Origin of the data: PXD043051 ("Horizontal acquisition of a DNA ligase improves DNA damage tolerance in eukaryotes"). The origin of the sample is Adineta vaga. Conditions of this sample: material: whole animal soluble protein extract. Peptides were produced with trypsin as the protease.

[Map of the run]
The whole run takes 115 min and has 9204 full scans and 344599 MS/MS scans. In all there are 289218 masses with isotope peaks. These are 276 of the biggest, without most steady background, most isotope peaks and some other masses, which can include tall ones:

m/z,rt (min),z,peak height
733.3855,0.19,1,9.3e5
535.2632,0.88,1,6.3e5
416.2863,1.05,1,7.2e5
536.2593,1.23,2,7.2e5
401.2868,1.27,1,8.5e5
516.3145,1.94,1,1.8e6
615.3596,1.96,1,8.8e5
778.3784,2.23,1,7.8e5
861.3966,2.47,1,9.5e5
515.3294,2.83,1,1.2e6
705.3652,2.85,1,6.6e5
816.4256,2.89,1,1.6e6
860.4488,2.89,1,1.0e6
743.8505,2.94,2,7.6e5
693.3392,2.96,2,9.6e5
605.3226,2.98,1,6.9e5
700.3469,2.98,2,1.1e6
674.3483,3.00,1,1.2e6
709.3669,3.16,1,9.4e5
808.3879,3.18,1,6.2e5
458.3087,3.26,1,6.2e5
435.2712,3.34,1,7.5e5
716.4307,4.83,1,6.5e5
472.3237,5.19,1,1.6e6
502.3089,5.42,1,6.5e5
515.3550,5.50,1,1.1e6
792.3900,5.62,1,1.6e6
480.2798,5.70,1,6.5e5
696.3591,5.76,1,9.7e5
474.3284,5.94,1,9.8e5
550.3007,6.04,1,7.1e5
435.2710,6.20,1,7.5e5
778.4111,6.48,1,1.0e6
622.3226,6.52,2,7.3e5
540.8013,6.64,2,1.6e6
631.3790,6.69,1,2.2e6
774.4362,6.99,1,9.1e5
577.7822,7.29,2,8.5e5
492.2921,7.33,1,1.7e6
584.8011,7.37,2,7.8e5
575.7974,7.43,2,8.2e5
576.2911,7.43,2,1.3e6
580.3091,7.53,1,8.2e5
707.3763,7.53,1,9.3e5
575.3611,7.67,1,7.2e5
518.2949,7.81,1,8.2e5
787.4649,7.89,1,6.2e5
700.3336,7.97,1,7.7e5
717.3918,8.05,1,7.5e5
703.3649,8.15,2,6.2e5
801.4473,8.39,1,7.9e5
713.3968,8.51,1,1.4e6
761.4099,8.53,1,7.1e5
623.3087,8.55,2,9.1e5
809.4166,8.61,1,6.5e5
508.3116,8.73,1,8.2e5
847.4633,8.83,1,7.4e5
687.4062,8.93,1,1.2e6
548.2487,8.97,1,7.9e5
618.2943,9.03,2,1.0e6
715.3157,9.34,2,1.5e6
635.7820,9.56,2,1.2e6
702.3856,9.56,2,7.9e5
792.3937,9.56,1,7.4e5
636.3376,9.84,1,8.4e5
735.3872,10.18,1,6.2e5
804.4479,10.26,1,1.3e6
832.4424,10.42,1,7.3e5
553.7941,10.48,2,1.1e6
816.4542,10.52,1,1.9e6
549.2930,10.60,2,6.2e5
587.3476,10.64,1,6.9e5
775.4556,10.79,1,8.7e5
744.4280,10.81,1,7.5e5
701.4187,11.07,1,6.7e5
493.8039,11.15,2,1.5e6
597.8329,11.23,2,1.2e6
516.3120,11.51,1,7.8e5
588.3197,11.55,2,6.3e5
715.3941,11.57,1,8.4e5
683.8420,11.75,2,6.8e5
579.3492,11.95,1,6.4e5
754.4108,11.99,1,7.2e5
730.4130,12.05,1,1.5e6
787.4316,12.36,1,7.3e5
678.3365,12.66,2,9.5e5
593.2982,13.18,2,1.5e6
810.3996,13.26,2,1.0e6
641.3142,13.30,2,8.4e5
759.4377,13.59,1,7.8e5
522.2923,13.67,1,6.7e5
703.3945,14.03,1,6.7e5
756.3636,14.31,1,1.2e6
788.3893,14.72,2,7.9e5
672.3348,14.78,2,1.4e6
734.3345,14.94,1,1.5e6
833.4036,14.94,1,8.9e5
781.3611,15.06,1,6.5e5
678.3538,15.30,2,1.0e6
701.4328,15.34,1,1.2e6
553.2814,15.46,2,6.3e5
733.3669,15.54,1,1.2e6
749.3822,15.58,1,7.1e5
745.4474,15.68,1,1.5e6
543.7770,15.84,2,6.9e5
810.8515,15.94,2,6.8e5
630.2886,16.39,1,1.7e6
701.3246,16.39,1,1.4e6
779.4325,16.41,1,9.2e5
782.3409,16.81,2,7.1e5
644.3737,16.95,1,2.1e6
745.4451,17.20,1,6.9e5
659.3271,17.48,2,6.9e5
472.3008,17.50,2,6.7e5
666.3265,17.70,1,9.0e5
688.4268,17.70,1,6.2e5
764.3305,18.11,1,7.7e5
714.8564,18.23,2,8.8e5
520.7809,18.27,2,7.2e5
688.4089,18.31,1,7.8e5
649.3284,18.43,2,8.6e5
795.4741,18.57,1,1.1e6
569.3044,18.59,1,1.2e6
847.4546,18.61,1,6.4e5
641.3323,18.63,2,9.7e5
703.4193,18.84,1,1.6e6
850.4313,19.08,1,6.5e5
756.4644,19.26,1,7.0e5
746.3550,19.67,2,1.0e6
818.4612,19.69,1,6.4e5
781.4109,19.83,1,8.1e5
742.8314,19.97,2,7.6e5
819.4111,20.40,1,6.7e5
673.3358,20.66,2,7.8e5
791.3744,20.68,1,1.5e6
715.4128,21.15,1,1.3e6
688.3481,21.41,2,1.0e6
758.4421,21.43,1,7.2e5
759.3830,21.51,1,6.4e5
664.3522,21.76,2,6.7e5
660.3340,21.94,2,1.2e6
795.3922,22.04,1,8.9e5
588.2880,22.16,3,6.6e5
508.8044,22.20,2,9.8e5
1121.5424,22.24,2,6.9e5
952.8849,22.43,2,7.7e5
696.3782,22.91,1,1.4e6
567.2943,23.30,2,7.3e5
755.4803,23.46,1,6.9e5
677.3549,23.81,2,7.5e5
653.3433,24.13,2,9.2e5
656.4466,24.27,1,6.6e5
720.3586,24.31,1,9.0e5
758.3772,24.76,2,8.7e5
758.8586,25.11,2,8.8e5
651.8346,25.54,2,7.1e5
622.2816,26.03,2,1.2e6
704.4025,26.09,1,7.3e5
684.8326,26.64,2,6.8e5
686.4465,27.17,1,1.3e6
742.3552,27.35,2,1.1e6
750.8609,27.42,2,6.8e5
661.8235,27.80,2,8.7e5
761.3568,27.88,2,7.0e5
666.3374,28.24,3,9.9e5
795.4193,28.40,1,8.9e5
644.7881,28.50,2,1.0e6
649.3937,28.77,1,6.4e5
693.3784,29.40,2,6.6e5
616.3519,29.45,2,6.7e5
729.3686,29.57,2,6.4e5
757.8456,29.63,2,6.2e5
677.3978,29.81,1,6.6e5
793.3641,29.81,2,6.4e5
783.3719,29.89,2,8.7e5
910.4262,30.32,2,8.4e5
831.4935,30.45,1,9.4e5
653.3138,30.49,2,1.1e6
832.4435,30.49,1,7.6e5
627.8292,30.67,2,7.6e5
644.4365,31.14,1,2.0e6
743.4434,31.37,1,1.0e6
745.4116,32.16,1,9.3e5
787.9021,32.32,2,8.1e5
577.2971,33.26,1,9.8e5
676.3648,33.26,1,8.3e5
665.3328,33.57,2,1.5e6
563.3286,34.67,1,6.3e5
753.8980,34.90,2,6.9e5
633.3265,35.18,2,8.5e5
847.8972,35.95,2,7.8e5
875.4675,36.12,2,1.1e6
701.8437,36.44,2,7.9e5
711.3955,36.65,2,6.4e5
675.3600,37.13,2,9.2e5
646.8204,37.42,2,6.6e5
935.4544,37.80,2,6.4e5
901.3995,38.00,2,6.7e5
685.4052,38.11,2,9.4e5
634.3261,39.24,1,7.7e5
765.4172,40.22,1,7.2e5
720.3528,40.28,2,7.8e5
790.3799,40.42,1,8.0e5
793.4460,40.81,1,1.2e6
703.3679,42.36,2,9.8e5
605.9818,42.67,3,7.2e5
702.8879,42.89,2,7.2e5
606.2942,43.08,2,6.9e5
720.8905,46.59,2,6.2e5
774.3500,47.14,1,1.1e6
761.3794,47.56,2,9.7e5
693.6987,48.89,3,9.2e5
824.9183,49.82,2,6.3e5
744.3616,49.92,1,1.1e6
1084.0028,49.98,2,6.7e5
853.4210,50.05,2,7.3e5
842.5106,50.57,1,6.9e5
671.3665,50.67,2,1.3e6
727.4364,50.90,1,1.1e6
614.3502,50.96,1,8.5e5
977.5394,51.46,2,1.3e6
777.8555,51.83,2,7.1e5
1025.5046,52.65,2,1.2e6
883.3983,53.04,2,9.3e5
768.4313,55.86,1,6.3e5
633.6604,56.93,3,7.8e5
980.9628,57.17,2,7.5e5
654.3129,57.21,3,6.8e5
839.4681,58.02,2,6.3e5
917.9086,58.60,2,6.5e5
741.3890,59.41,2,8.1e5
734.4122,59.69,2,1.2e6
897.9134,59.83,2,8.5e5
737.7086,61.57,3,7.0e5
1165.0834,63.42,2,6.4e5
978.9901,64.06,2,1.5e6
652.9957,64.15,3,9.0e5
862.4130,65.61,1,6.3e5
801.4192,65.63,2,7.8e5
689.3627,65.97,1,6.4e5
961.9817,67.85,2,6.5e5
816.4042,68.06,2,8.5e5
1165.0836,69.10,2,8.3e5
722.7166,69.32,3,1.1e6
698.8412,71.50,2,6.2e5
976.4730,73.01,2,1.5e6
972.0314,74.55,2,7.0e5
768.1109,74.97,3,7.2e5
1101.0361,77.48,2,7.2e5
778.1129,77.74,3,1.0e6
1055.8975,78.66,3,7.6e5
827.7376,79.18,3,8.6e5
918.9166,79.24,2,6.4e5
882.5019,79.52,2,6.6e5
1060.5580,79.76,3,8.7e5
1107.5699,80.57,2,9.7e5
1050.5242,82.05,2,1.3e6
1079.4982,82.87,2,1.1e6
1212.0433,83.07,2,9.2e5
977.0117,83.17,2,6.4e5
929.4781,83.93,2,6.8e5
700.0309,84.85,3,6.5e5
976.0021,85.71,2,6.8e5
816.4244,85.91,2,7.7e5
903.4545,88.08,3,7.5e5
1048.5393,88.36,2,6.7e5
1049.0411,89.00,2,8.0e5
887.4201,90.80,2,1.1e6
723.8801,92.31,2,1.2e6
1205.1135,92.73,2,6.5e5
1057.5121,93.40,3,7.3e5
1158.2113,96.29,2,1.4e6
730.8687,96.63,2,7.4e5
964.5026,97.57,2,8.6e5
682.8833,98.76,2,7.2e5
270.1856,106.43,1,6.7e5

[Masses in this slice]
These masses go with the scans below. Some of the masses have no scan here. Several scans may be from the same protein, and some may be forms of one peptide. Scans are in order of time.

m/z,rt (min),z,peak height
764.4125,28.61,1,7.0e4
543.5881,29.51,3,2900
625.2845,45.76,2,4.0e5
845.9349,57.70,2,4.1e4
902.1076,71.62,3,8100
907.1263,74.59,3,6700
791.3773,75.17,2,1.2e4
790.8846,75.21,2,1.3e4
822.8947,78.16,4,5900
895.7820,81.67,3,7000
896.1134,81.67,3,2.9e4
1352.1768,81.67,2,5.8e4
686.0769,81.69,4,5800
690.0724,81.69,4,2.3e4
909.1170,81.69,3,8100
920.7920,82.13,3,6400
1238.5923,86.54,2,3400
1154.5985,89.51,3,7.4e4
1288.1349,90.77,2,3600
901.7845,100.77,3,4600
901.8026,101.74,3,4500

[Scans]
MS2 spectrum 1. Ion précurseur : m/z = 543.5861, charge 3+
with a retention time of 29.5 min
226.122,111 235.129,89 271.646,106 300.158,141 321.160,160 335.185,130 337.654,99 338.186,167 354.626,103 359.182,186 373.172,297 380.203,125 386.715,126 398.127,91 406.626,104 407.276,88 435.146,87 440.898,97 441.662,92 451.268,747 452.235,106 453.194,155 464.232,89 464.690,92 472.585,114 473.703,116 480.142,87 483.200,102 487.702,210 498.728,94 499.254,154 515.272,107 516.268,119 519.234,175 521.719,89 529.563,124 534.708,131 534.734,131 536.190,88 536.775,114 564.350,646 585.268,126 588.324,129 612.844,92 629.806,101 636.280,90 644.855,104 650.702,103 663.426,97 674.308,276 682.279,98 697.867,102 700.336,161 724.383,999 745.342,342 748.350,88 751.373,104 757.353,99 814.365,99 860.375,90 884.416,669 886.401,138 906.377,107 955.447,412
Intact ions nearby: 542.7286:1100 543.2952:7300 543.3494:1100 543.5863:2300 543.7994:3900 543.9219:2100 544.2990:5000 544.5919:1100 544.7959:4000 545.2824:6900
Ion assignments: 321.160 -> y2-NH3, 337.654 -> b5 2+, 338.186 -> y2, 373.172 -> b6 2+, 380.203 -> b3, 451.268 -> y3, 453.194 -> b7 2+, 564.350 -> y4, 674.308 -> b5, 724.383 -> y5, 745.342 -> b6, 884.416 -> y6, 955.447 -> y7
Leading candidate: HGK(cam)YMAC(cam)C(cam)LLYR
Probability correct: 0.50
Runners-up: H(cam)GKYMAC(cam)C(cam)LLYR - 0.10; (cam)-HGKYMAC(cam)C(cam)LLYR - 0.05; (cam)-HGKYMAC(cam)C(cam)ILYR - 0.05; another sequence or form - 0.30
From: Tubulin alpha chain (EDS130_LOCUS11318, A0A814BVU2, Adineta ricciae), if the peptide is right

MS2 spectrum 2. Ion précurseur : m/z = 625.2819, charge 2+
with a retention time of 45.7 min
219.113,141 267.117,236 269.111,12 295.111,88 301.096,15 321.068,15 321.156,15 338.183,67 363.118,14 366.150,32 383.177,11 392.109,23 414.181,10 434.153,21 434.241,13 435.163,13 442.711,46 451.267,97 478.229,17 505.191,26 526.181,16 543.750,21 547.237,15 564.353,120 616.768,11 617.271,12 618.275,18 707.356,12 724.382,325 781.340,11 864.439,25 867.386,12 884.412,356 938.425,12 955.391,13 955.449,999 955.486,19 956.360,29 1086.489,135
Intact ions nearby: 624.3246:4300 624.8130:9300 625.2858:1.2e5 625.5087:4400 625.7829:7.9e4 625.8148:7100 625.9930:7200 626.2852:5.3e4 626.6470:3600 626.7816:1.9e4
Ion assignments: 267.117 -> a2, 295.111 -> b2, 321.068 -> internal-C(cam)C(cam), 321.156 -> y2-NH3, 338.183 -> y2, 363.118 -> internal-MAC(cam), 366.150 -> b3, 392.109 -> internal-AC(cam)C(cam), 434.153 -> internal-C(cam)C(cam)L, 434.241 -> y3-NH3, 442.711 -> y6 2+, 451.267 -> y3, 478.229 -> y7 2+, 505.191 -> internal-AC(cam)C(cam)L, 526.181 -> b4, 543.750 -> y8 2+, 547.237 -> internal-C(cam)C(cam)LL, 564.353 -> y4, 616.768 -> precursor-NH3 2+, 617.271 -> precursor-NH3 2+ 13C, 707.356 -> y5-NH3, 724.382 -> y5, 867.386 -> y6-NH3, 884.412 -> y6, 938.425 -> y7-NH3, 955.449 -> y7, 1086.489 -> y8
Leading candidate: YMAC(cam)C(cam)LLYR
Probability correct: 0.65
Runners-up: YMAC(cam)C(cam)ILYR - 0.35
These differ only by I and L, which have the same mass.
From: Tubulin alpha chain (EDS130_LOCUS11318, A0A814BVU2, Adineta ricciae)

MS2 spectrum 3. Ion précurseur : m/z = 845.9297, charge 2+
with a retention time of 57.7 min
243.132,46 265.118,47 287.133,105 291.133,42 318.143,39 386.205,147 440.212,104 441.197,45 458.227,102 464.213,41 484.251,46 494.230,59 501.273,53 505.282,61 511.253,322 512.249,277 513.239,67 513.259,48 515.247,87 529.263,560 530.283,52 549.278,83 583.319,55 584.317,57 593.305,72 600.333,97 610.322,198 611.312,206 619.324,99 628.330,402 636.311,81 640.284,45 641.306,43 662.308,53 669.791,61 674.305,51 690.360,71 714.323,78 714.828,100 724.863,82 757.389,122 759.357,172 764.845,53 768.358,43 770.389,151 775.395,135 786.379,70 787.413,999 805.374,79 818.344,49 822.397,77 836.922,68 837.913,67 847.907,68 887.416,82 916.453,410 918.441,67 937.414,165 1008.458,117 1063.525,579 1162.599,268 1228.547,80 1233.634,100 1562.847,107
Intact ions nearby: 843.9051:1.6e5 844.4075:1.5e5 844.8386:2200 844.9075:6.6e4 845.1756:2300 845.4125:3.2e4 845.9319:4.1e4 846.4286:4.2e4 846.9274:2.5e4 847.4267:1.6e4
Ion assignments: 243.132 -> b2, 287.133 -> internal-TNA, 386.205 -> internal-TNAV, 440.212 -> b4-H2O, 441.197 -> b4-NH3, 458.227 -> b4, 505.282 -> y4, 511.253 -> b5-H2O, 529.263 -> b5, 600.333 -> a6, 610.322 -> b6-H2O, 611.312 -> b6-NH3, 619.324 -> y5, 628.330 -> b6, 641.306 -> internal-PANQMV, 690.360 -> y6, 724.863 -> y13 2+, 757.389 -> b7-H2O, 770.389 -> y7-NH3, 775.395 -> b7, 787.413 -> y7, 836.922 -> precursor-H2O 2+, 887.416 -> b8-NH3, 916.453 -> y8, 1063.525 -> y9, 1162.599 -> y10, 1233.634 -> y11
Leading candidate: ELTNAVFEPANQMVK
Probability correct: 0.50
Runners-up: EITNAVFEPANQMVK - 0.50
These differ only by I and L, which have the same mass.
From: Tubulin alpha chain (EDS130_LOCUS11318, A0A814BVU2, Adineta ricciae)

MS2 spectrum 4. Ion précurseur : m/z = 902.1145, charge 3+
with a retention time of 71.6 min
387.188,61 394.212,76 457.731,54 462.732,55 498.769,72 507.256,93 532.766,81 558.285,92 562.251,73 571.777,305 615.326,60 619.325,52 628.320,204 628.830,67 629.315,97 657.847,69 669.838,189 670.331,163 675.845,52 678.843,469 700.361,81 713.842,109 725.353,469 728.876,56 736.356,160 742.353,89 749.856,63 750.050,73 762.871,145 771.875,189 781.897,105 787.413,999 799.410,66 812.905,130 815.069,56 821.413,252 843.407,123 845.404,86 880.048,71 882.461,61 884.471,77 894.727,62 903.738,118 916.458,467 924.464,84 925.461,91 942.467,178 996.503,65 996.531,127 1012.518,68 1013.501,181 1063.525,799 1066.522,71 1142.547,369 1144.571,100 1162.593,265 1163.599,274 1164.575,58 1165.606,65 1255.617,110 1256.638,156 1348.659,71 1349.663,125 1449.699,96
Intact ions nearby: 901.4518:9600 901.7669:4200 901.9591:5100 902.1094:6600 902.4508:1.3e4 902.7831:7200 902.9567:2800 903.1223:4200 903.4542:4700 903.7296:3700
Ion assignments: 387.188 -> internal-TN(deam)AV, 394.212 -> y7 2+, 462.732 -> b8-H2O 2+, 507.256 -> b9 2+, 571.777 -> b10 2+, 619.325 -> y5, 628.320 -> b11 2+, 669.838 -> b12-H2O 2+, 670.331 -> b12-NH3 2+, 678.843 -> b12 2+, 725.353 -> y13 2+, 736.356 -> b13 2+, 742.353 -> b6, 762.871 -> b14-H2O 2+, 771.875 -> b14 2+, 781.897 -> y14 2+, 787.413 -> y7, 812.905 -> b15-NH3 2+, 821.413 -> b15 2+, 843.407 -> b7, 916.458 -> y8, 924.464 -> b8-H2O, 925.461 -> b8-H2O 13C, 942.467 -> b8, 1013.501 -> b9, 1063.525 -> y9, 1142.547 -> b10, 1162.593 -> y10, 1163.599 -> y10 13C, 1348.659 -> y12, 1449.699 -> y13
Leading candidate: AYHEQLTVAEITN(deam)AVFEPANQMVK
Probability correct: 0.99
From: Tubulin alpha chain (EDS130_LOCUS11318, A0A814BVU2, Adineta ricciae)

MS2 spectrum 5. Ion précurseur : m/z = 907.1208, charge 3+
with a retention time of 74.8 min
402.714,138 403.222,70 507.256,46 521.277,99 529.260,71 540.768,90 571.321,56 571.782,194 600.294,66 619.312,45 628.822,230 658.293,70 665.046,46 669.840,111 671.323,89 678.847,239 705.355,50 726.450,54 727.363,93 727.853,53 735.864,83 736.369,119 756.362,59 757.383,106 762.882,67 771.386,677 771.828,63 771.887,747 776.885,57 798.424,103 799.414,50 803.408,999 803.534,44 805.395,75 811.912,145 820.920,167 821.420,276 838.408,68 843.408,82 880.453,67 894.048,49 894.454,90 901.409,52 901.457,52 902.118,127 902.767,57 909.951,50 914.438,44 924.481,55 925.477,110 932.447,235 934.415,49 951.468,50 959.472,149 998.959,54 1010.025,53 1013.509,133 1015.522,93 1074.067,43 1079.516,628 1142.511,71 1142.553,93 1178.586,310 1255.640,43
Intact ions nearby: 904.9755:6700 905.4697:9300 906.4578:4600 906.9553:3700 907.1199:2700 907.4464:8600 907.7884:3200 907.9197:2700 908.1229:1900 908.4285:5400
Relative to scan 4, this peptide measures about 15.02 Da heavier. The peaks in common include scan 4's b7, b9, b9 2+, b10, b10 2+ and b12 2+.
Ion assignments: 507.256 -> b9 2+, 521.277 -> y4, 571.321 -> y5-CH4SO, 571.782 -> b10 2+, 619.312 -> b11-H2O 2+, 669.840 -> b12-H2O 2+, 678.847 -> b12 2+, 727.363 -> b13-NH3 2+, 735.864 -> b13 2+, 736.369 -> b13 2+ 13C, 762.882 -> b14-NH3 2+, 771.386 -> b14 2+, 771.887 -> b14 2+ 13C, 803.408 -> y7, 811.912 -> b15-H2O 2+, 820.920 -> b15 2+, 821.420 -> b15 2+ 13C, 843.408 -> b7, 880.453 -> y16-H2O 2+, 894.454 -> b16 2+, 901.457 -> precursor-NH3 3+, 914.438 -> y8-H2O, 932.447 -> y8, 1013.509 -> b9, 1015.522 -> y9-CH4SO, 1079.516 -> y9, 1142.553 -> b10, 1178.586 -> y10, 1255.640 -> b11
Leading candidate: AYHEQLTVAEITNAVFEPANQM(ox)VK
Probability correct: 0.90
From: Tubulin alpha chain (EDS130_LOCUS11318, A0A814BVU2, Adineta ricciae)

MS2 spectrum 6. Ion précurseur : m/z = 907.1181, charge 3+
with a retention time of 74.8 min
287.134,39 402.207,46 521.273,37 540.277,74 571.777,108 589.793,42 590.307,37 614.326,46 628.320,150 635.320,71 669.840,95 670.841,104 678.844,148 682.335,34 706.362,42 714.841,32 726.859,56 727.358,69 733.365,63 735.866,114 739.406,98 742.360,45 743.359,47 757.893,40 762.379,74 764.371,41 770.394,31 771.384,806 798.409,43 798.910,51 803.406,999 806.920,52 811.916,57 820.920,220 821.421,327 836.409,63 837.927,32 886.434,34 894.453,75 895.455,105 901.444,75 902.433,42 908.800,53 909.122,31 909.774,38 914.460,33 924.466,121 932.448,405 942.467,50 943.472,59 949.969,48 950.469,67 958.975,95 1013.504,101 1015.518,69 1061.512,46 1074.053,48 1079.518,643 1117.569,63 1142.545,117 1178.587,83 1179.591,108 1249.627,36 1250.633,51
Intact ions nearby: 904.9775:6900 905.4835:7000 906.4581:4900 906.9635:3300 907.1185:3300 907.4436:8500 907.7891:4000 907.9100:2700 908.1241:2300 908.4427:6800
Same precursor as scan 5 and at about the same time. Recurring here: that scan's b14 2+, b15 2+, b16 2+, y4, y7, y8, y9 and y10.
Ion assignments: 287.134 -> internal-TNA, 402.207 -> y7 2+, 521.273 -> y4, 571.777 -> b10 2+, 589.793 -> y10 2+, 628.320 -> b11 2+, 635.320 -> y5, 669.840 -> b12-H2O 2+, 678.844 -> b12 2+, 682.335 -> y12 2+, 706.362 -> y6, 726.859 -> b13-H2O 2+, 727.358 -> b13-NH3 2+, 735.866 -> b13 2+, 739.406 -> y7-CH4SO, 742.360 -> b6, 762.379 -> b14-H2O 2+, 771.384 -> b14 2+, 803.406 -> y7, 811.916 -> b15-H2O 2+, 820.920 -> b15 2+, 821.421 -> b15 2+ 13C, 894.453 -> b16 2+, 901.444 -> precursor-NH3 3+, 924.466 -> b8-H2O, 932.448 -> y8, 942.467 -> b8, 943.472 -> b8 13C, 949.969 -> b17-H2O 2+, 950.469 -> b17-NH3 2+, 958.975 -> b17 2+, 1013.504 -> b9, 1015.518 -> y9-CH4SO, 1061.512 -> y9-H2O, 1079.518 -> y9, 1142.545 -> b10, 1178.587 -> y10, 1179.591 -> y10 13C, 1249.627 -> y11, 1250.633 -> y11 13C
Leading candidate: AYHEQLTVAEITNAVFEPANQM(ox)VK
Probability correct: 0.99
From: Tubulin alpha chain (EDS130_LOCUS11318, A0A814BVU2, Adineta ricciae)

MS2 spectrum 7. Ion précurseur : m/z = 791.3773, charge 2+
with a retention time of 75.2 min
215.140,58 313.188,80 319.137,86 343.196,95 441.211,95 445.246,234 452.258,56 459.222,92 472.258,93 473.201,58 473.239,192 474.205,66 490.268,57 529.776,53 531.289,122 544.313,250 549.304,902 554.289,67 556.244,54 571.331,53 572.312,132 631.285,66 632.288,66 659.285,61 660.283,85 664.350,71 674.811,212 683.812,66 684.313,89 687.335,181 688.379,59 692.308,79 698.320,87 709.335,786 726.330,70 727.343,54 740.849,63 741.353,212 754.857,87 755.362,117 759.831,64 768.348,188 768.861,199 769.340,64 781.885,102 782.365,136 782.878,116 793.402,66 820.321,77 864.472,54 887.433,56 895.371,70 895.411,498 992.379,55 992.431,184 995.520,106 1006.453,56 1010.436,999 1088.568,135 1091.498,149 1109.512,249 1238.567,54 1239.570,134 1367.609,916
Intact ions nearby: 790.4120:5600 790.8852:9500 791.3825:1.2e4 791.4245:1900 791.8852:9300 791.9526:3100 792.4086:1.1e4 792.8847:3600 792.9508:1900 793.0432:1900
Ion assignments: none
Leading candidate: unassigned

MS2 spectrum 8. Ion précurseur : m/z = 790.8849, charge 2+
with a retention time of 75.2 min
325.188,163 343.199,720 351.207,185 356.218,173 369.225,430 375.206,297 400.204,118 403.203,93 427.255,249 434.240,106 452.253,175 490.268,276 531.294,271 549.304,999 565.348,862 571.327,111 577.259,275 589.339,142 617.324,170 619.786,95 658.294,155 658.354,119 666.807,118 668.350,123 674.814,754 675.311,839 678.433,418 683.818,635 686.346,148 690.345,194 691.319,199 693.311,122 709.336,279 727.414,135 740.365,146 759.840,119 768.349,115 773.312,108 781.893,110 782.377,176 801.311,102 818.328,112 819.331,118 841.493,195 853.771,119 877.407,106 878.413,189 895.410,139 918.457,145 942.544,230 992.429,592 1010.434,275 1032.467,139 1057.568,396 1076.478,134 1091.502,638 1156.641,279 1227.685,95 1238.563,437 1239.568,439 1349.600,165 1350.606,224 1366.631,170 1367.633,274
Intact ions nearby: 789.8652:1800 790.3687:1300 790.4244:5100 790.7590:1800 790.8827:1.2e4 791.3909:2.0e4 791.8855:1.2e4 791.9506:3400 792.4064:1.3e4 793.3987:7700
Ion assignments: 325.188 -> b3-H2O, 343.199 -> b3, 351.207 -> y3, 375.206 -> internal-QFV, 434.240 -> y4-H2O, 452.253 -> y4, 490.268 -> b4, 531.294 -> y5-H2O, 549.304 -> y5, 571.327 -> b5-H2O, 589.339 -> b5, 619.786 -> y10 2+, 658.354 -> a6, 668.350 -> b6-H2O, 674.814 -> y11-H2O 2+, 675.311 -> y11-NH3 2+, 683.818 -> y11 2+, 686.346 -> b6, 691.319 -> y6-H2O, 709.336 -> y6, 740.365 -> y12 2+, 782.377 -> precursor-NH3 2+, 877.407 -> y7-H2O, 895.410 -> y7, 992.429 -> y8, 1032.467 -> b8, 1091.502 -> y9, 1238.563 -> y10, 1239.568 -> y10 13C, 1349.600 -> y11-NH3, 1350.606 -> y11-NH3 13C, 1366.631 -> y11, 1367.633 -> y11 13C
Leading candidate: TIQFVD(-h2o)WC(cam)PTGFK
Probability correct: 0.90
From: Tubulin alpha chain (EDS130_LOCUS11318, A0A814BVU2, Adineta ricciae)

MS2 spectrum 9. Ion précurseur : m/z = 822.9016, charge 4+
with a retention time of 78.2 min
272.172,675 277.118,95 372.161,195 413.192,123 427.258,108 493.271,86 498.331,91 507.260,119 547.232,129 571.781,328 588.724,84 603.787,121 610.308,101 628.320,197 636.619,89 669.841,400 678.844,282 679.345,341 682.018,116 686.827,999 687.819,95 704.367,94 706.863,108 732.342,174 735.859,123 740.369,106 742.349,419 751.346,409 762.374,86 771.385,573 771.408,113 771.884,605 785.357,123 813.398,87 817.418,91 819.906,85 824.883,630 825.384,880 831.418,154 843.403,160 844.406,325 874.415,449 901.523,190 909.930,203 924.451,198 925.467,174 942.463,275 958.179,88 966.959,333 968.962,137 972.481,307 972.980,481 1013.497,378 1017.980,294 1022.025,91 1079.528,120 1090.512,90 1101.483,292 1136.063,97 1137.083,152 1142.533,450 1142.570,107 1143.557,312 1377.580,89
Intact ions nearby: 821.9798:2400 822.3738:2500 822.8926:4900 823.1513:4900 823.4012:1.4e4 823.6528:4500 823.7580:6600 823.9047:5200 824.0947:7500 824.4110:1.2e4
Compared with scan 5, the neutral mass is about 569.24 Da heavier. The peaks in common include that scan's b7, b9, b9 2+, b10, b10 2+, b12 2+, b13 2+ and b14 2+. Shifted by that mass: scan 5's y4 to 1090.512 (y8 here).
Ion assignments: 272.172 -> y2, 277.118 -> internal-FE, 372.161 -> b3, 413.192 -> b7-H2O 2+, 507.260 -> b9 2+, 547.232 -> y4, 571.781 -> b10 2+, 628.320 -> b11 2+, 669.841 -> b12-H2O 2+, 678.844 -> b12 2+, 679.345 -> b12 2+ 13C, 686.827 -> y11 2+, 732.342 -> y5, 735.859 -> b13 2+, 742.349 -> b6, 751.346 -> y12 2+, 762.374 -> b14-H2O 2+, 771.385 -> b14 2+, 771.884 -> b14 2+ 13C, 813.398 -> y6-H2O, 824.883 -> y13 2+, 825.384 -> b7-H2O, 831.418 -> y6, 843.403 -> b7, 874.415 -> y14 2+, 909.930 -> y15 2+, 924.451 -> b8-H2O, 942.463 -> b8, 966.959 -> y16 2+, 1013.497 -> b9, 1090.512 -> y8, 1142.533 -> b10
Leading candidate: AYHEQLTVAEITNAVFEPANQMVK(cam)C(cam)DPR
Probability correct: 0.90
From: Tubulin alpha chain (EDS130_LOCUS11318, A0A814BVU2, Adineta ricciae)

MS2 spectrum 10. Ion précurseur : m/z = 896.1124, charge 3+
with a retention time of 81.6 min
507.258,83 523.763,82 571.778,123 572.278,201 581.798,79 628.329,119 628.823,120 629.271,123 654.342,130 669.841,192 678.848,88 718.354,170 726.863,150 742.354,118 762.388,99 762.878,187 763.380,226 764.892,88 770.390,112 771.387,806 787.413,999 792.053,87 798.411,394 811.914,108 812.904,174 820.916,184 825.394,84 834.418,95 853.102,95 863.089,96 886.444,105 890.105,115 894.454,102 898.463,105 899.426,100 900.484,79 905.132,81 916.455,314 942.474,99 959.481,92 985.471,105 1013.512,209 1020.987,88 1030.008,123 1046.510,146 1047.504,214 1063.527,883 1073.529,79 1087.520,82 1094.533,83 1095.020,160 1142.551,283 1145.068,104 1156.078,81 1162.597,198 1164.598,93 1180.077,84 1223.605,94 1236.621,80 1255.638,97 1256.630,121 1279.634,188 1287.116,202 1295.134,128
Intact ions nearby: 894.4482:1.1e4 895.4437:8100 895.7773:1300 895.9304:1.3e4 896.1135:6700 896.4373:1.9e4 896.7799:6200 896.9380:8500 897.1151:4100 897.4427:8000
Ion assignments: 507.258 -> b9 2+, 571.778 -> b10 2+, 581.798 -> y10 2+, 628.329 -> b11 2+, 629.271 -> b5, 669.841 -> b12-H2O 2+, 678.848 -> b12 2+, 718.354 -> b13-H2O 2+, 742.354 -> b6, 762.878 -> b14 2+, 763.380 -> b14 2+ 13C, 770.390 -> y7-NH3, 787.413 -> y7, 825.394 -> b7-H2O, 890.105 -> precursor-H2O 3+, 899.426 -> y8-NH3, 916.455 -> y8, 942.474 -> b8, 1013.512 -> b9, 1046.510 -> y9-NH3, 1063.527 -> y9, 1142.551 -> b10, 1162.597 -> y10, 1255.638 -> b11, 1256.630 -> b11 13C
Leading candidate: AYHEQLTVAEITN(-nh3)AVFEPANQMVK
Probability correct: 0.40
Runners-up: another sequence or form - 0.60
From: Tubulin alpha chain (EDS130_LOCUS11318, A0A814BVU2, Adineta ricciae), if the peptide is right

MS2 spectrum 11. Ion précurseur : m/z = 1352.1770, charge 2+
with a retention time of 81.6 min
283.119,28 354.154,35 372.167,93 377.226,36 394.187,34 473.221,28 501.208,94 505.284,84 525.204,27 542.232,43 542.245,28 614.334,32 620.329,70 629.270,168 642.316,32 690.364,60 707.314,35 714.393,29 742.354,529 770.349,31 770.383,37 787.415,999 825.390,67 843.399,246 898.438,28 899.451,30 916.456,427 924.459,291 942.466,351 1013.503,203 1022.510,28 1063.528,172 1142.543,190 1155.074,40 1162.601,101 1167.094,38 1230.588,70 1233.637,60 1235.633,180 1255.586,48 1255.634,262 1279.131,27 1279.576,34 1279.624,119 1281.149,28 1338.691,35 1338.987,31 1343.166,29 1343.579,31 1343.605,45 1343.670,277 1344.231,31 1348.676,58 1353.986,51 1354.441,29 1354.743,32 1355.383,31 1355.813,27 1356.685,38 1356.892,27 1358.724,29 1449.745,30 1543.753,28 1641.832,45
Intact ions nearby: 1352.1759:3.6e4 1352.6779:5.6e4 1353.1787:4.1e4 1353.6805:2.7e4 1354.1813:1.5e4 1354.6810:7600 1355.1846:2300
Compared with scan 4, the neutral mass is about 0.98 Da lighter. Shared peaks include that scan's b7, b8, b9, b10, y7, y8, y9 and y10.
Ion assignments: 354.154 -> b3-H2O, 372.167 -> b3, 377.226 -> y3, 473.221 -> internal-NQMV, 501.208 -> b4, 505.284 -> y4, 629.270 -> b5, 690.364 -> y6, 742.354 -> b6, 770.383 -> y7-NH3, 787.415 -> y7, 825.390 -> b7-H2O, 843.399 -> b7, 898.438 -> y8-H2O, 916.456 -> y8, 924.459 -> b8-H2O, 942.466 -> b8, 1013.503 -> b9, 1063.528 -> y9, 1142.543 -> b10, 1155.074 -> b21-H2O 2+, 1162.601 -> y10, 1233.637 -> y11, 1255.634 -> b11, 1279.131 -> b23 2+, 1338.691 -> b12-H2O, 1343.166 -> precursor-H2O 2+, 1343.670 -> precursor-NH3 2+, 1356.685 -> b12
Leading candidate: AYHEQLTVAEITNAVFEPANQMVK
Probability correct: 0.99
From: Tubulin alpha chain (EDS130_LOCUS11318, A0A814BVU2, Adineta ricciae)

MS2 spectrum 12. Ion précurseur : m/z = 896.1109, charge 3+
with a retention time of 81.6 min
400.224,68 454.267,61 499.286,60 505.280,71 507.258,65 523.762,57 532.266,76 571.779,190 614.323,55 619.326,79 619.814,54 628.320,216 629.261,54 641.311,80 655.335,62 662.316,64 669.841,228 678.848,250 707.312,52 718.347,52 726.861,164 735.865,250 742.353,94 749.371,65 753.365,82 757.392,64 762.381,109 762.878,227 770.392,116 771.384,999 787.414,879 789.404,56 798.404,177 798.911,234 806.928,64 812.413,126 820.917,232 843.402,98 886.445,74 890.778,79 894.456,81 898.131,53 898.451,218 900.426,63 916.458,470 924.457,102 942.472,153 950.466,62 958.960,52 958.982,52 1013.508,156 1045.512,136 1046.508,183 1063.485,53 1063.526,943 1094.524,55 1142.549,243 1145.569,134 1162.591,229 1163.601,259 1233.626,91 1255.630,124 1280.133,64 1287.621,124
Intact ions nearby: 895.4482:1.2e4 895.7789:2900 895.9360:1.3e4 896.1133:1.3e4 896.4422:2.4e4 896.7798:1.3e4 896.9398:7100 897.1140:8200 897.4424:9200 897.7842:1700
Relative to scan 11, the neutral mass is about 17.03 Da lighter. The peaks in common include that scan's b10, b11, y4, y7, y8, y9, y10 and y11.
Ion assignments: 505.280 -> y4, 507.258 -> b9 2+, 532.266 -> y9 2+, 571.779 -> b10 2+, 619.326 -> y5, 619.814 -> b11-NH3 2+, 628.320 -> b11 2+, 629.261 -> b5, 641.311 -> internal-PANQMV, 669.841 -> b12-H2O 2+, 678.848 -> b12 2+, 718.347 -> b13-H2O 2+, 742.353 -> b6, 762.878 -> b14 2+, 770.392 -> y7-NH3, 787.414 -> y7, 812.413 -> b15 2+, 843.402 -> b7, 898.451 -> y8-H2O, 916.458 -> y8, 924.457 -> b8-H2O, 942.472 -> b8, 950.466 -> b17 2+, 1013.508 -> b9, 1045.512 -> y9-H2O, 1046.508 -> y9-NH3, 1063.526 -> y9, 1142.549 -> b10, 1145.569 -> y10-NH3, 1162.591 -> y10, 1163.601 -> y10 13C, 1233.626 -> y11, 1255.630 -> b11
Leading candidate: AYHEQLTVAEITN(-nh3)AVFEPANQMVK
Probability correct: 0.65
Runners-up: another sequence or form - 0.35
From: Tubulin alpha chain (EDS130_LOCUS11318, A0A814BVU2, Adineta ricciae), if the peptide is right

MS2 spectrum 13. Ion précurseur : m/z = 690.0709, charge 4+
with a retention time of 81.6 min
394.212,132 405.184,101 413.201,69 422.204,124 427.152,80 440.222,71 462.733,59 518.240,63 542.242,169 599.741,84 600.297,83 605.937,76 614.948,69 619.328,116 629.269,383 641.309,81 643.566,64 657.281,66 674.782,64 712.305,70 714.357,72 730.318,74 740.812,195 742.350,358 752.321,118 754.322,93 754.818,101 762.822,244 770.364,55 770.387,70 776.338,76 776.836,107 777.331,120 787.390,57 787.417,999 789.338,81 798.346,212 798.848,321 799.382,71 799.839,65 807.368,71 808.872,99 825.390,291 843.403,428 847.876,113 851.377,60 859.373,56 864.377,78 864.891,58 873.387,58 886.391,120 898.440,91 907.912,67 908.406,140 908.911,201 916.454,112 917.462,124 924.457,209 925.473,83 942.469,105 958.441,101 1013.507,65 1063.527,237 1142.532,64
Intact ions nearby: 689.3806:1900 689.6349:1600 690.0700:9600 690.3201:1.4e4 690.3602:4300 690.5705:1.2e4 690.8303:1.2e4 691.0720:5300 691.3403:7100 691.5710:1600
Ion assignments: 413.201 -> b7-H2O 2+, 422.204 -> b7 2+, 462.733 -> b8-H2O 2+, 619.328 -> y5, 629.269 -> b5, 714.357 -> a6, 742.350 -> b6, 799.382 -> y14-H2O 2+, 825.390 -> b7-H2O, 843.403 -> b7, 864.377 -> y15-NH3 2+, 908.406 -> y16 2+, 908.911 -> y16 2+ 13C, 924.457 -> b8-H2O, 942.469 -> b8, 1013.507 -> b9, 1142.532 -> b10
Leading candidate: AYHEQLTVAEITNAVFEP(ox)ANQMVK with a calcium ion in place of two protons (+37.947 Da); the site is not settled
Probability correct: 0.20
Runners-up: AYHEQLTVAEITNAVFEPANQM(ox)VK + a calcium ion in place of two protons (+37.947 Da) (site open) - 0.15; another sequence or form - 0.65
Same sequence; the site is what is uncertain.
From: Tubulin alpha chain (EDS130_LOCUS11318, A0A814BVU2, Adineta ricciae), if the peptide is right

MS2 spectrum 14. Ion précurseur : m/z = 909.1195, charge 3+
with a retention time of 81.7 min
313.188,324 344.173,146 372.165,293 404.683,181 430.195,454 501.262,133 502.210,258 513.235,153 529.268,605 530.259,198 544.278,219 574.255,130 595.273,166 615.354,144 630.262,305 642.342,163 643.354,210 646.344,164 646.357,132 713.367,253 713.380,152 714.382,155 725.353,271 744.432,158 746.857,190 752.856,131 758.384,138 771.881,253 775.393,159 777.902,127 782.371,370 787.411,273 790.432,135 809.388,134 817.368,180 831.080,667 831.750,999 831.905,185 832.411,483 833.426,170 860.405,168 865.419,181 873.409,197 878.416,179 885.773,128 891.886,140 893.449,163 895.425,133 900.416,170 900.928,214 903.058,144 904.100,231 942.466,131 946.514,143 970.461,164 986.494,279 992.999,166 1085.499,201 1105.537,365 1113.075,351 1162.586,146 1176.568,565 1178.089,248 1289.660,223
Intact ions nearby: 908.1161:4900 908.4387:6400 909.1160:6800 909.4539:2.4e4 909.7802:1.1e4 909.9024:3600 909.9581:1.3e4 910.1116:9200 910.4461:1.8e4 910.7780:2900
Ion assignments: 344.173 -> a3, 372.165 -> b3, 574.255 -> b10-NH3 2+, 746.857 -> b13 2+, 782.371 -> b14 2+, 787.411 -> y7, 831.080 -> y22 3+, 831.905 -> b15 2+, 942.466 -> b8, 1162.586 -> y10
Leading candidate: AYHEQLTVAEITNAVFEPANQMVK and a sodium ion in place of a proton (+21.982 Da), position not fixed by the fragments
Probability correct: 0.40
Runners-up: another sequence or form - 0.60
From: Tubulin alpha chain (EDS130_LOCUS11318, A0A814BVU2, Adineta ricciae), if the peptide is right

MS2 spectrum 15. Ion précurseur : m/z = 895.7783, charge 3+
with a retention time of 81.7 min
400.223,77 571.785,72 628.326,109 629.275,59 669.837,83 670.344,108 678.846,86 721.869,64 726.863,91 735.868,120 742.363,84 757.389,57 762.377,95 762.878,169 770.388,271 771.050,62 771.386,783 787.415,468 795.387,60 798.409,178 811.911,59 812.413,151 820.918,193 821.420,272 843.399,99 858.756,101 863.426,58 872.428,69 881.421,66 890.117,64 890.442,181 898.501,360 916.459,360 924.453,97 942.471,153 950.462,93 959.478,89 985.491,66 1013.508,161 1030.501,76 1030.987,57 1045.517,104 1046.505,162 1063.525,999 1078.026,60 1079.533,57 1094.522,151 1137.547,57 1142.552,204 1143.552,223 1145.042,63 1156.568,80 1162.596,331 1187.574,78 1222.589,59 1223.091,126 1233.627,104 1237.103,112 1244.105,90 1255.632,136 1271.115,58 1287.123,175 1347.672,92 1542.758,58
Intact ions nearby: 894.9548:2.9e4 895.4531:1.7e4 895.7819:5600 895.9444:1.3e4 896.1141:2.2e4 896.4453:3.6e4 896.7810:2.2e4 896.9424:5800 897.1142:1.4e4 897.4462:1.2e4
Relative to scan 11, this peptide measures about 18.03 Da lighter. Recurring here: scan 11's b9, b10, b11, y7, y8, y9, y10 and y11.
Ion assignments: 571.785 -> b10 2+, 628.326 -> b11 2+, 629.275 -> b5, 669.837 -> b12 2+, 670.344 -> b12 2+ 13C, 726.863 -> b13 2+, 742.363 -> b6, 762.377 -> b14 2+, 762.878 -> b14 2+ 13C, 770.388 -> y7-NH3, 787.415 -> y7, 811.911 -> b15 2+, 843.399 -> b7, 863.426 -> y16-H2O 2+, 872.428 -> y16 2+, 890.117 -> precursor-NH3 3+, 916.459 -> y8, 924.453 -> b8-H2O, 942.471 -> b8, 1013.508 -> b9, 1045.517 -> y9-H2O, 1046.505 -> y9-NH3, 1063.525 -> y9, 1142.552 -> b10, 1143.552 -> b10 13C, 1162.596 -> y10, 1233.627 -> y11, 1255.632 -> b11, 1347.672 -> y12
Leading candidate: AYHEQLTVAEIT(-h2o)NAVFEPANQMVK
Probability correct: 0.90
From: Tubulin alpha chain (EDS130_LOCUS11318, A0A814BVU2, Adineta ricciae)

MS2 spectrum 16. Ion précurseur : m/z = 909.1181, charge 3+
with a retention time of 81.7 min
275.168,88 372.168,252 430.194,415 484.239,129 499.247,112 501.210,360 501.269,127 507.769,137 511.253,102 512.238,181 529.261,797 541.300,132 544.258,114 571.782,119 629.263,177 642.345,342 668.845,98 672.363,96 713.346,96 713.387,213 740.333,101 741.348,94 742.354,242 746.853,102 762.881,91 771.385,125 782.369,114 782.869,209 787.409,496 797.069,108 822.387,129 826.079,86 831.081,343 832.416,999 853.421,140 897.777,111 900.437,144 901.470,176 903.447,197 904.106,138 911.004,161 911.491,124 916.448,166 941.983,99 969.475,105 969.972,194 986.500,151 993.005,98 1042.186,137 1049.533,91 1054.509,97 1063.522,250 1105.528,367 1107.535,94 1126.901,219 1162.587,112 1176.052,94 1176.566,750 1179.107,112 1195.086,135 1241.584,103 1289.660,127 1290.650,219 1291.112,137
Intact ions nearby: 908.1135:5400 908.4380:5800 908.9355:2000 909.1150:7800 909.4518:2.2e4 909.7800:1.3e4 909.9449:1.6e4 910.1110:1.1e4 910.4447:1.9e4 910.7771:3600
Ion assignments: 372.168 -> b3, 501.210 -> b4, 629.263 -> b5, 742.354 -> b6, 746.853 -> b13 2+, 782.369 -> b14 2+, 782.869 -> b14 2+ 13C, 787.409 -> y7, 831.081 -> y22 3+, 903.447 -> precursor-NH3 3+, 916.448 -> y8, 941.983 -> y17 2+, 969.972 -> b17 2+, 1063.522 -> y9, 1162.587 -> y10
Leading candidate: AYHEQLTVAEITNAVFEPANQMVK with a sodium ion in place of a proton (+21.982 Da); the site is not settled
Probability correct: 0.40
Runners-up: another sequence or form - 0.60
From: Tubulin alpha chain (EDS130_LOCUS11318, A0A814BVU2, Adineta ricciae), if the peptide is right

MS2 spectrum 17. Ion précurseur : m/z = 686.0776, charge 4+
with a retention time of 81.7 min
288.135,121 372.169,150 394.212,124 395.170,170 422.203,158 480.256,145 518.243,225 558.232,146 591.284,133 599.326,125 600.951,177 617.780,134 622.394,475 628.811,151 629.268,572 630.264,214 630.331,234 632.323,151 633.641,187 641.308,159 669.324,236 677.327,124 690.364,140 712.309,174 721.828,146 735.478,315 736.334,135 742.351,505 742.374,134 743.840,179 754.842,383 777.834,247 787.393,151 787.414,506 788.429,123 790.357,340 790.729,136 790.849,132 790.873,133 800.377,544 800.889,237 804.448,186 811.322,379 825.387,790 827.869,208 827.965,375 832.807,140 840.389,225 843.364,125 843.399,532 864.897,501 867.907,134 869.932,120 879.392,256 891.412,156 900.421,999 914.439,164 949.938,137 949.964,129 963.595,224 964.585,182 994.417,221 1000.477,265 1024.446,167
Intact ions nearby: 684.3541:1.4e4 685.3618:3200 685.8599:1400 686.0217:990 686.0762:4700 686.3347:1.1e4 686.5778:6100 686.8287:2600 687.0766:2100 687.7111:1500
Ion assignments: none
Leading candidate: unassigned

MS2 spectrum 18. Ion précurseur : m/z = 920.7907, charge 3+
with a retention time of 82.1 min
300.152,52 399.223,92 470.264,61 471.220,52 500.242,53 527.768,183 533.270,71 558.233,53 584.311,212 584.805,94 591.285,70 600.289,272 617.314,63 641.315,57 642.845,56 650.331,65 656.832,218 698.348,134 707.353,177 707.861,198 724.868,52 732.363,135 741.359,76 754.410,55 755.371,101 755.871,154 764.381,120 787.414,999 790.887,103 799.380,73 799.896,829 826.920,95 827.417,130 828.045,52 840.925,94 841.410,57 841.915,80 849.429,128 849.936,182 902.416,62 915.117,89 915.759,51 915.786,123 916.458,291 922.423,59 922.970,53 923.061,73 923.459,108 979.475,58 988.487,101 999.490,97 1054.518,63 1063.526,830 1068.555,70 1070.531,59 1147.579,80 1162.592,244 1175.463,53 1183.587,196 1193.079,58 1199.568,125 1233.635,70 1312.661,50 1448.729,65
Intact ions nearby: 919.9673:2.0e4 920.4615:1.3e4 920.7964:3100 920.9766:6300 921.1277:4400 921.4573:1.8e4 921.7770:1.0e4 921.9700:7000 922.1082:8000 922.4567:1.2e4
Relative to scan 11, the neutral mass is about 57.01 Da heavier. The peaks in common include scan 11's y7, y8, y9, y10 and y11. Shifted by that mass: scan 11's b6 to 799.380, b8 to 999.490, b9 to 1070.531, b10 to 1199.568, b11 to 1312.661.
Ion assignments: 500.242 -> b8 2+, 558.233 -> b4, 591.285 -> b10-H2O 2+, 600.289 -> b10 2+, 617.314 -> y11 2+, 656.832 -> b11 2+, 698.348 -> b12-H2O 2+, 707.353 -> b12 2+, 707.861 -> b12 2+ 13C, 724.868 -> y13 2+, 755.371 -> b13-H2O 2+, 755.871 -> b13-NH3 2+, 764.381 -> b13 2+, 787.414 -> y7, 790.887 -> b14-H2O 2+, 799.380 -> b6, 799.896 -> b14 2+, 840.925 -> b15-NH3 2+, 849.429 -> b15 2+, 849.936 -> b15 2+ 13C, 915.117 -> precursor-NH3 3+, 916.458 -> y8, 922.970 -> b16 2+, 999.490 -> b8, 1063.526 -> y9, 1070.531 -> b9, 1162.592 -> y10, 1183.587 -> b21-H2O 2+, 1199.568 -> b10, 1233.635 -> y11, 1312.661 -> b11, 1448.729 -> y13
Leading candidate: AYH(cam)EQLTVAEITNAVFEPANQMVK
Probability correct: 0.60
Runners-up: AYHE(cam)QLTVAEITNAVFEPANQMVK - 0.15; another sequence or form - 0.25
Same sequence; the site is what is uncertain.
From: Tubulin alpha chain (EDS130_LOCUS11318, A0A814BVU2, Adineta ricciae), if the peptide is right

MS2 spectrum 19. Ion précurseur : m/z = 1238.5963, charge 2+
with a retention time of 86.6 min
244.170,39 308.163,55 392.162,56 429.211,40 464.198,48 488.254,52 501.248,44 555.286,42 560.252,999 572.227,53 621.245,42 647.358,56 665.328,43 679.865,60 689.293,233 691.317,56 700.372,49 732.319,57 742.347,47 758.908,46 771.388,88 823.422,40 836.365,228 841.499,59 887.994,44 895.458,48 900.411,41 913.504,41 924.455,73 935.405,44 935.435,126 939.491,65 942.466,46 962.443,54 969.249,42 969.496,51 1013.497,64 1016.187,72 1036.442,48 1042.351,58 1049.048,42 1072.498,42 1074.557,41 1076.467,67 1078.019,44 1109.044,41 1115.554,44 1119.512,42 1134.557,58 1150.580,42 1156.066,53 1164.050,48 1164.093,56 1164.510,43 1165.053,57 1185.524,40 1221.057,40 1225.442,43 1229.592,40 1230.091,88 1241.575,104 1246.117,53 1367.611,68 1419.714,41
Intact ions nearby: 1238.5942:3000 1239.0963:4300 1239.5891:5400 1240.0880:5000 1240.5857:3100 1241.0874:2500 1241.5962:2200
Against scan 11, the neutral mass is about 227.16 Da lighter. Shared peaks include scan 11's b6, b8 and b9. Shifted by that mass: scan 11's y7 to 560.252 (y5 here), y8 to 689.293 (y6 here), y9 to 836.365 (y7 here), y10 to 935.435 (y8 here).
Ion assignments: 392.162 -> y3, 560.252 -> y5, 689.293 -> y6, 742.347 -> b6, 771.388 -> b14 2+, 836.365 -> y7, 924.455 -> b8-H2O, 935.435 -> y8, 942.466 -> b8, 1013.497 -> b9, 1164.050 -> b21 2+, 1229.592 -> precursor-H2O 2+, 1230.091 -> precursor-NH3 2+
Leading candidate: AYHEQLTVAEITNAVFEPANQM
Probability correct: 0.90
From: Tubulin alpha chain (EDS130_LOCUS11318, A0A814BVU2, Adineta ricciae)

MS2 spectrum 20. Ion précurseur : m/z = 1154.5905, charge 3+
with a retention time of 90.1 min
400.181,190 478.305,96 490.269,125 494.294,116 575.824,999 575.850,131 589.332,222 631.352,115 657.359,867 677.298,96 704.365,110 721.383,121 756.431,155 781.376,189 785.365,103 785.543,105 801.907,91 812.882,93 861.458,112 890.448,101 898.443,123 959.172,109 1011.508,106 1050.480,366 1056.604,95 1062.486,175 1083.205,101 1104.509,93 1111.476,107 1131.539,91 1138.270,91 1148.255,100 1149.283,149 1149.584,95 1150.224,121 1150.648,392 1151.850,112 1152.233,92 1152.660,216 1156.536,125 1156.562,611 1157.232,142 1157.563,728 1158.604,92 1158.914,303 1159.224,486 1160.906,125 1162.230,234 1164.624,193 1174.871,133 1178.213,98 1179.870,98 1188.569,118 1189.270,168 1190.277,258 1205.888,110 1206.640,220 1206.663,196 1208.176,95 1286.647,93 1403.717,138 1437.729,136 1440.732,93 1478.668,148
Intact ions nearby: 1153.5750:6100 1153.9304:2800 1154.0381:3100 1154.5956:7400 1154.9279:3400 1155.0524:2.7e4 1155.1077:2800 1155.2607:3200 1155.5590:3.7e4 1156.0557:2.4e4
Ion assignments: 490.269 -> b4, 494.294 -> internal-PPTVV, 575.824 -> y12 2+, 589.332 -> b5, 631.352 -> y13-NH3 2+, 657.359 -> y7, 704.365 -> b6, 721.383 -> y14 2+, 756.431 -> y8, 890.448 -> b7, 1050.480 -> b8, 1150.648 -> y12, 1156.562 -> b19 2+, 1206.640 -> y23 2+, 1286.647 -> y24 2+
Leading candidate: TIQFVDWC(cam)PTGFK(cam)VGINYQPPTVVPGGDLAK
Probability correct: 0.35
Runners-up: another sequence or form - 0.65
From: Tubulin alpha chain (EDS130_LOCUS11318, A0A814BVU2, Adineta ricciae), if the peptide is right

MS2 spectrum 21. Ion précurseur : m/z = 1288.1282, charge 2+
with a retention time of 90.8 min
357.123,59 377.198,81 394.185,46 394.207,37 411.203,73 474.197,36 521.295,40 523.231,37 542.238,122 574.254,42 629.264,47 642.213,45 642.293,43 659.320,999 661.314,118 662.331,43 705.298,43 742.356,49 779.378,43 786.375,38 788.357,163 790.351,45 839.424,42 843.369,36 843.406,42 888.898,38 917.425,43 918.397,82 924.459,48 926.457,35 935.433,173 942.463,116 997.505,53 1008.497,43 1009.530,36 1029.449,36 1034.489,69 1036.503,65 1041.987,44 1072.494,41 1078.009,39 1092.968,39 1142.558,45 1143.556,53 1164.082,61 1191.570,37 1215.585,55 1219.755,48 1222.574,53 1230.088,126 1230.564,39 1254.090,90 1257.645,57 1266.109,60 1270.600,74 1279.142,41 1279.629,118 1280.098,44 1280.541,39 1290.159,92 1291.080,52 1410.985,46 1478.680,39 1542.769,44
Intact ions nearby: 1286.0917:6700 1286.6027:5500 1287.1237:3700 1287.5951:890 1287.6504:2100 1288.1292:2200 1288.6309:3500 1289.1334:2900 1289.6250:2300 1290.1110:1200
Against scan 19, the neutral mass is about 99.06 Da heavier. Shared peaks include scan 19's b6 and b8. Moved by the same mass: scan 19's y5 to 659.320 (y6 here), y6 to 788.357 (y7 here), y7 to 935.433 (y8 here), y8 to 1034.489 (y9 here).
Ion assignments: 411.203 -> internal-PANQ, 474.197 -> y4-NH3, 542.238 -> internal-PANQM, 629.264 -> b5, 642.293 -> y6-NH3, 659.320 -> y6, 742.356 -> b6, 788.357 -> y7, 843.406 -> b7, 917.425 -> y8-H2O, 918.397 -> y8-NH3, 924.459 -> b8-H2O, 935.433 -> y8, 942.463 -> b8, 1034.489 -> y9, 1142.558 -> b10, 1143.556 -> b10 13C, 1164.082 -> b21 2+, 1279.142 -> precursor-H2O 2+, 1279.629 -> precursor-NH3 2+
Leading candidate: AYHEQLTVAEITNAVFEPANQMV
Probability correct: 0.90
From: Tubulin alpha chain (EDS130_LOCUS11318, A0A814BVU2, Adineta ricciae)

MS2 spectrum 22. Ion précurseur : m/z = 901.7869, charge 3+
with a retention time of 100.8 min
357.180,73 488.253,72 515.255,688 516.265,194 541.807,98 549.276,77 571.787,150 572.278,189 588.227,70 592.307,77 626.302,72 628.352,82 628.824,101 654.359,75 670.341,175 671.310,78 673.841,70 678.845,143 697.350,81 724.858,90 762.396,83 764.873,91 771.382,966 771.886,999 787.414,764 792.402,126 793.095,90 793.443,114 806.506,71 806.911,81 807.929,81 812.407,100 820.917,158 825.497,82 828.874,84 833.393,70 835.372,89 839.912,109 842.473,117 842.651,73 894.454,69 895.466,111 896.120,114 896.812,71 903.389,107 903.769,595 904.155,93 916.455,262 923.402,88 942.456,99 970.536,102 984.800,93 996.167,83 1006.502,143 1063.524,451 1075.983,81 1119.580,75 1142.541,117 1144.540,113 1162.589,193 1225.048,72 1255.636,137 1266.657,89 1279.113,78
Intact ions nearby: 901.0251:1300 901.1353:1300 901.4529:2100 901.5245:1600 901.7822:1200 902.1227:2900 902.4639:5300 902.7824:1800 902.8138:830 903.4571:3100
The same neutral mass as scan 11, in a different charge state, but 19 min later. Recurring here: that scan's b8, b10, b11, b23 2+, y7, y8, y9 and y10.
Ion assignments: 488.253 -> y4-NH3, 571.787 -> b10 2+, 670.341 -> b12-NH3 2+, 678.845 -> b12 2+, 724.858 -> y13 2+, 771.382 -> b14 2+, 771.886 -> b14 2+ 13C, 787.414 -> y7, 812.407 -> b15-NH3 2+, 820.917 -> b15 2+, 894.454 -> b16 2+, 896.120 -> precursor-NH3 3+, 916.455 -> y8, 942.456 -> b8, 1063.524 -> y9, 1142.541 -> b10, 1162.589 -> y10, 1255.636 -> b11, 1279.113 -> b23 2+
Leading candidate: AYHEQLTVAEITNAVFEPANQMVK
Probability correct: 0.90
From: Tubulin alpha chain (EDS130_LOCUS11318, A0A814BVU2, Adineta ricciae)

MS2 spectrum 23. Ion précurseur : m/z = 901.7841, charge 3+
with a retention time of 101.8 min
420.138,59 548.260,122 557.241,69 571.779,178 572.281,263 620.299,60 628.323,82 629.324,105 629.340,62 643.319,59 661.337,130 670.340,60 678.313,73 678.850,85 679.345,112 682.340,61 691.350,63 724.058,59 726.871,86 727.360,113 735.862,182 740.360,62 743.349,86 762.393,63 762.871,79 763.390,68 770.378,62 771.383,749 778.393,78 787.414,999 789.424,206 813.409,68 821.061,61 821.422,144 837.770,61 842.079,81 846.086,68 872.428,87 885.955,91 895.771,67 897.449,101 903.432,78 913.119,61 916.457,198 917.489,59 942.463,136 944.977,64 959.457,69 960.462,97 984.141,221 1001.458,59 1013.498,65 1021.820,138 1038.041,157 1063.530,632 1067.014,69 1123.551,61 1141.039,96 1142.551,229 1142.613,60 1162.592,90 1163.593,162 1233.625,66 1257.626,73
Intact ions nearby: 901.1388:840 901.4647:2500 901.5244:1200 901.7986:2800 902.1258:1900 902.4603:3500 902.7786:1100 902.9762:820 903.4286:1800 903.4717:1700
Same precursor as scan 22. The peaks in common include that scan's b10, b10 2+, b12 2+, b14 2+, y7, y8, y9 and y10.
Ion assignments: 571.779 -> b10 2+, 628.323 -> b11 2+, 670.340 -> b12-NH3 2+, 678.850 -> b12 2+, 679.345 -> b12 2+ 13C, 726.871 -> b13-H2O 2+, 727.360 -> b13-NH3 2+, 735.862 -> b13 2+, 762.393 -> b14-H2O 2+, 762.871 -> b14-NH3 2+, 770.378 -> y7-NH3, 771.383 -> b14 2+, 787.414 -> y7, 872.428 -> y16-H2O 2+, 885.955 -> b16-NH3 2+, 895.771 -> precursor-H2O 3+, 916.457 -> y8, 942.463 -> b8, 1013.498 -> b9, 1038.041 -> y19 2+, 1063.530 -> y9, 1142.551 -> b10, 1162.592 -> y10, 1233.625 -> y11
Leading candidate: AYHEQLTVAEITNAVFEPANQMVK
Probability correct: 0.90
From: Tubulin alpha chain (EDS130_LOCUS11318, A0A814BVU2, Adineta ricciae)

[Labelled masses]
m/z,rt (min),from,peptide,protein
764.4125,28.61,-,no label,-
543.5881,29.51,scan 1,HGK(cam)YMAC(cam)C(cam)LLYR (only a guess),"Tubulin alpha chain (A0A814BVU2), if the peptide is right"
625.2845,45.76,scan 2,YMAC(cam)C(cam)LLYR (I or L uncertain),Tubulin alpha chain (A0A814BVU2)
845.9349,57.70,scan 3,ELTNAVFEPANQMVK (I or L uncertain),Tubulin alpha chain (A0A814BVU2)
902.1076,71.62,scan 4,AYHEQLTVAEITN(deam)AVFEPANQMVK,Tubulin alpha chain (A0A814BVU2)
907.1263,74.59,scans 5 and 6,AYHEQLTVAEITNAVFEPANQM(ox)VK,Tubulin alpha chain (A0A814BVU2)
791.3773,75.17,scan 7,no label,-
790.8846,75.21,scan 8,TIQFVD(-h2o)WC(cam)PTGFK,Tubulin alpha chain (A0A814BVU2)
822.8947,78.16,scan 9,AYHEQLTVAEITNAVFEPANQMVK(cam)C(cam)DPR,Tubulin alpha chain (A0A814BVU2)
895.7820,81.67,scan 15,AYHEQLTVAEIT(-h2o)NAVFEPANQMVK,Tubulin alpha chain (A0A814BVU2)
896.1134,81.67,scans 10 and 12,AYHEQLTVAEITN(-nh3)AVFEPANQMVK (uncertain),"Tubulin alpha chain (A0A814BVU2), if the peptide is right"
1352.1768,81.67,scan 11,AYHEQLTVAEITNAVFEPANQMVK,Tubulin alpha chain (A0A814BVU2)
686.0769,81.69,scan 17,no label,-
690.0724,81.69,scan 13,"AYHEQLTVAEITNAVFEP(ox)ANQMVK, carrying a calcium ion in place of two protons (+37.947 Da) at an undetermined site (only a guess)","Tubulin alpha chain (A0A814BVU2), if the peptide is right"
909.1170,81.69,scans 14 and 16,AYHEQLTVAEITNAVFEPANQMVK with a sodium ion in place of a proton (+21.982 Da) (unlocalised) (only a guess),"Tubulin alpha chain (A0A814BVU2), if the peptide is right"
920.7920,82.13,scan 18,AYH(cam)EQLTVAEITNAVFEPANQMVK (uncertain),"Tubulin alpha chain (A0A814BVU2), if the peptide is right"
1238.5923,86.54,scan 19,AYHEQLTVAEITNAVFEPANQM,Tubulin alpha chain (A0A814BVU2)
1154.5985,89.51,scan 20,TIQFVDWC(cam)PTGFK(cam)VGINYQPPTVVPGGDLAK (only a guess),"Tubulin alpha chain (A0A814BVU2), if the peptide is right"
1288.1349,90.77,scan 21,AYHEQLTVAEITNAVFEPANQMV,Tubulin alpha chain (A0A814BVU2)
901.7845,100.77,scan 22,AYHEQLTVAEITNAVFEPANQMVK,Tubulin alpha chain (A0A814BVU2)
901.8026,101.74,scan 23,AYHEQLTVAEITNAVFEPANQMVK,Tubulin alpha chain (A0A814BVU2)

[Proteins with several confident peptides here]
- Scans 2, 3, 4, 5, 6, 8, 9, 11, 15, 19, 21, 22 and 23: 7 peptides of Tubulin alpha chain (EDS130_LOCUS11318, A0A814BVU2, Adineta ricciae). These scans cover residues 322-349, 353-361 and 381-393 of its 492 residues. Scans 1, 10, 12, 13, 14, 16, 18 and 20 may belong here too.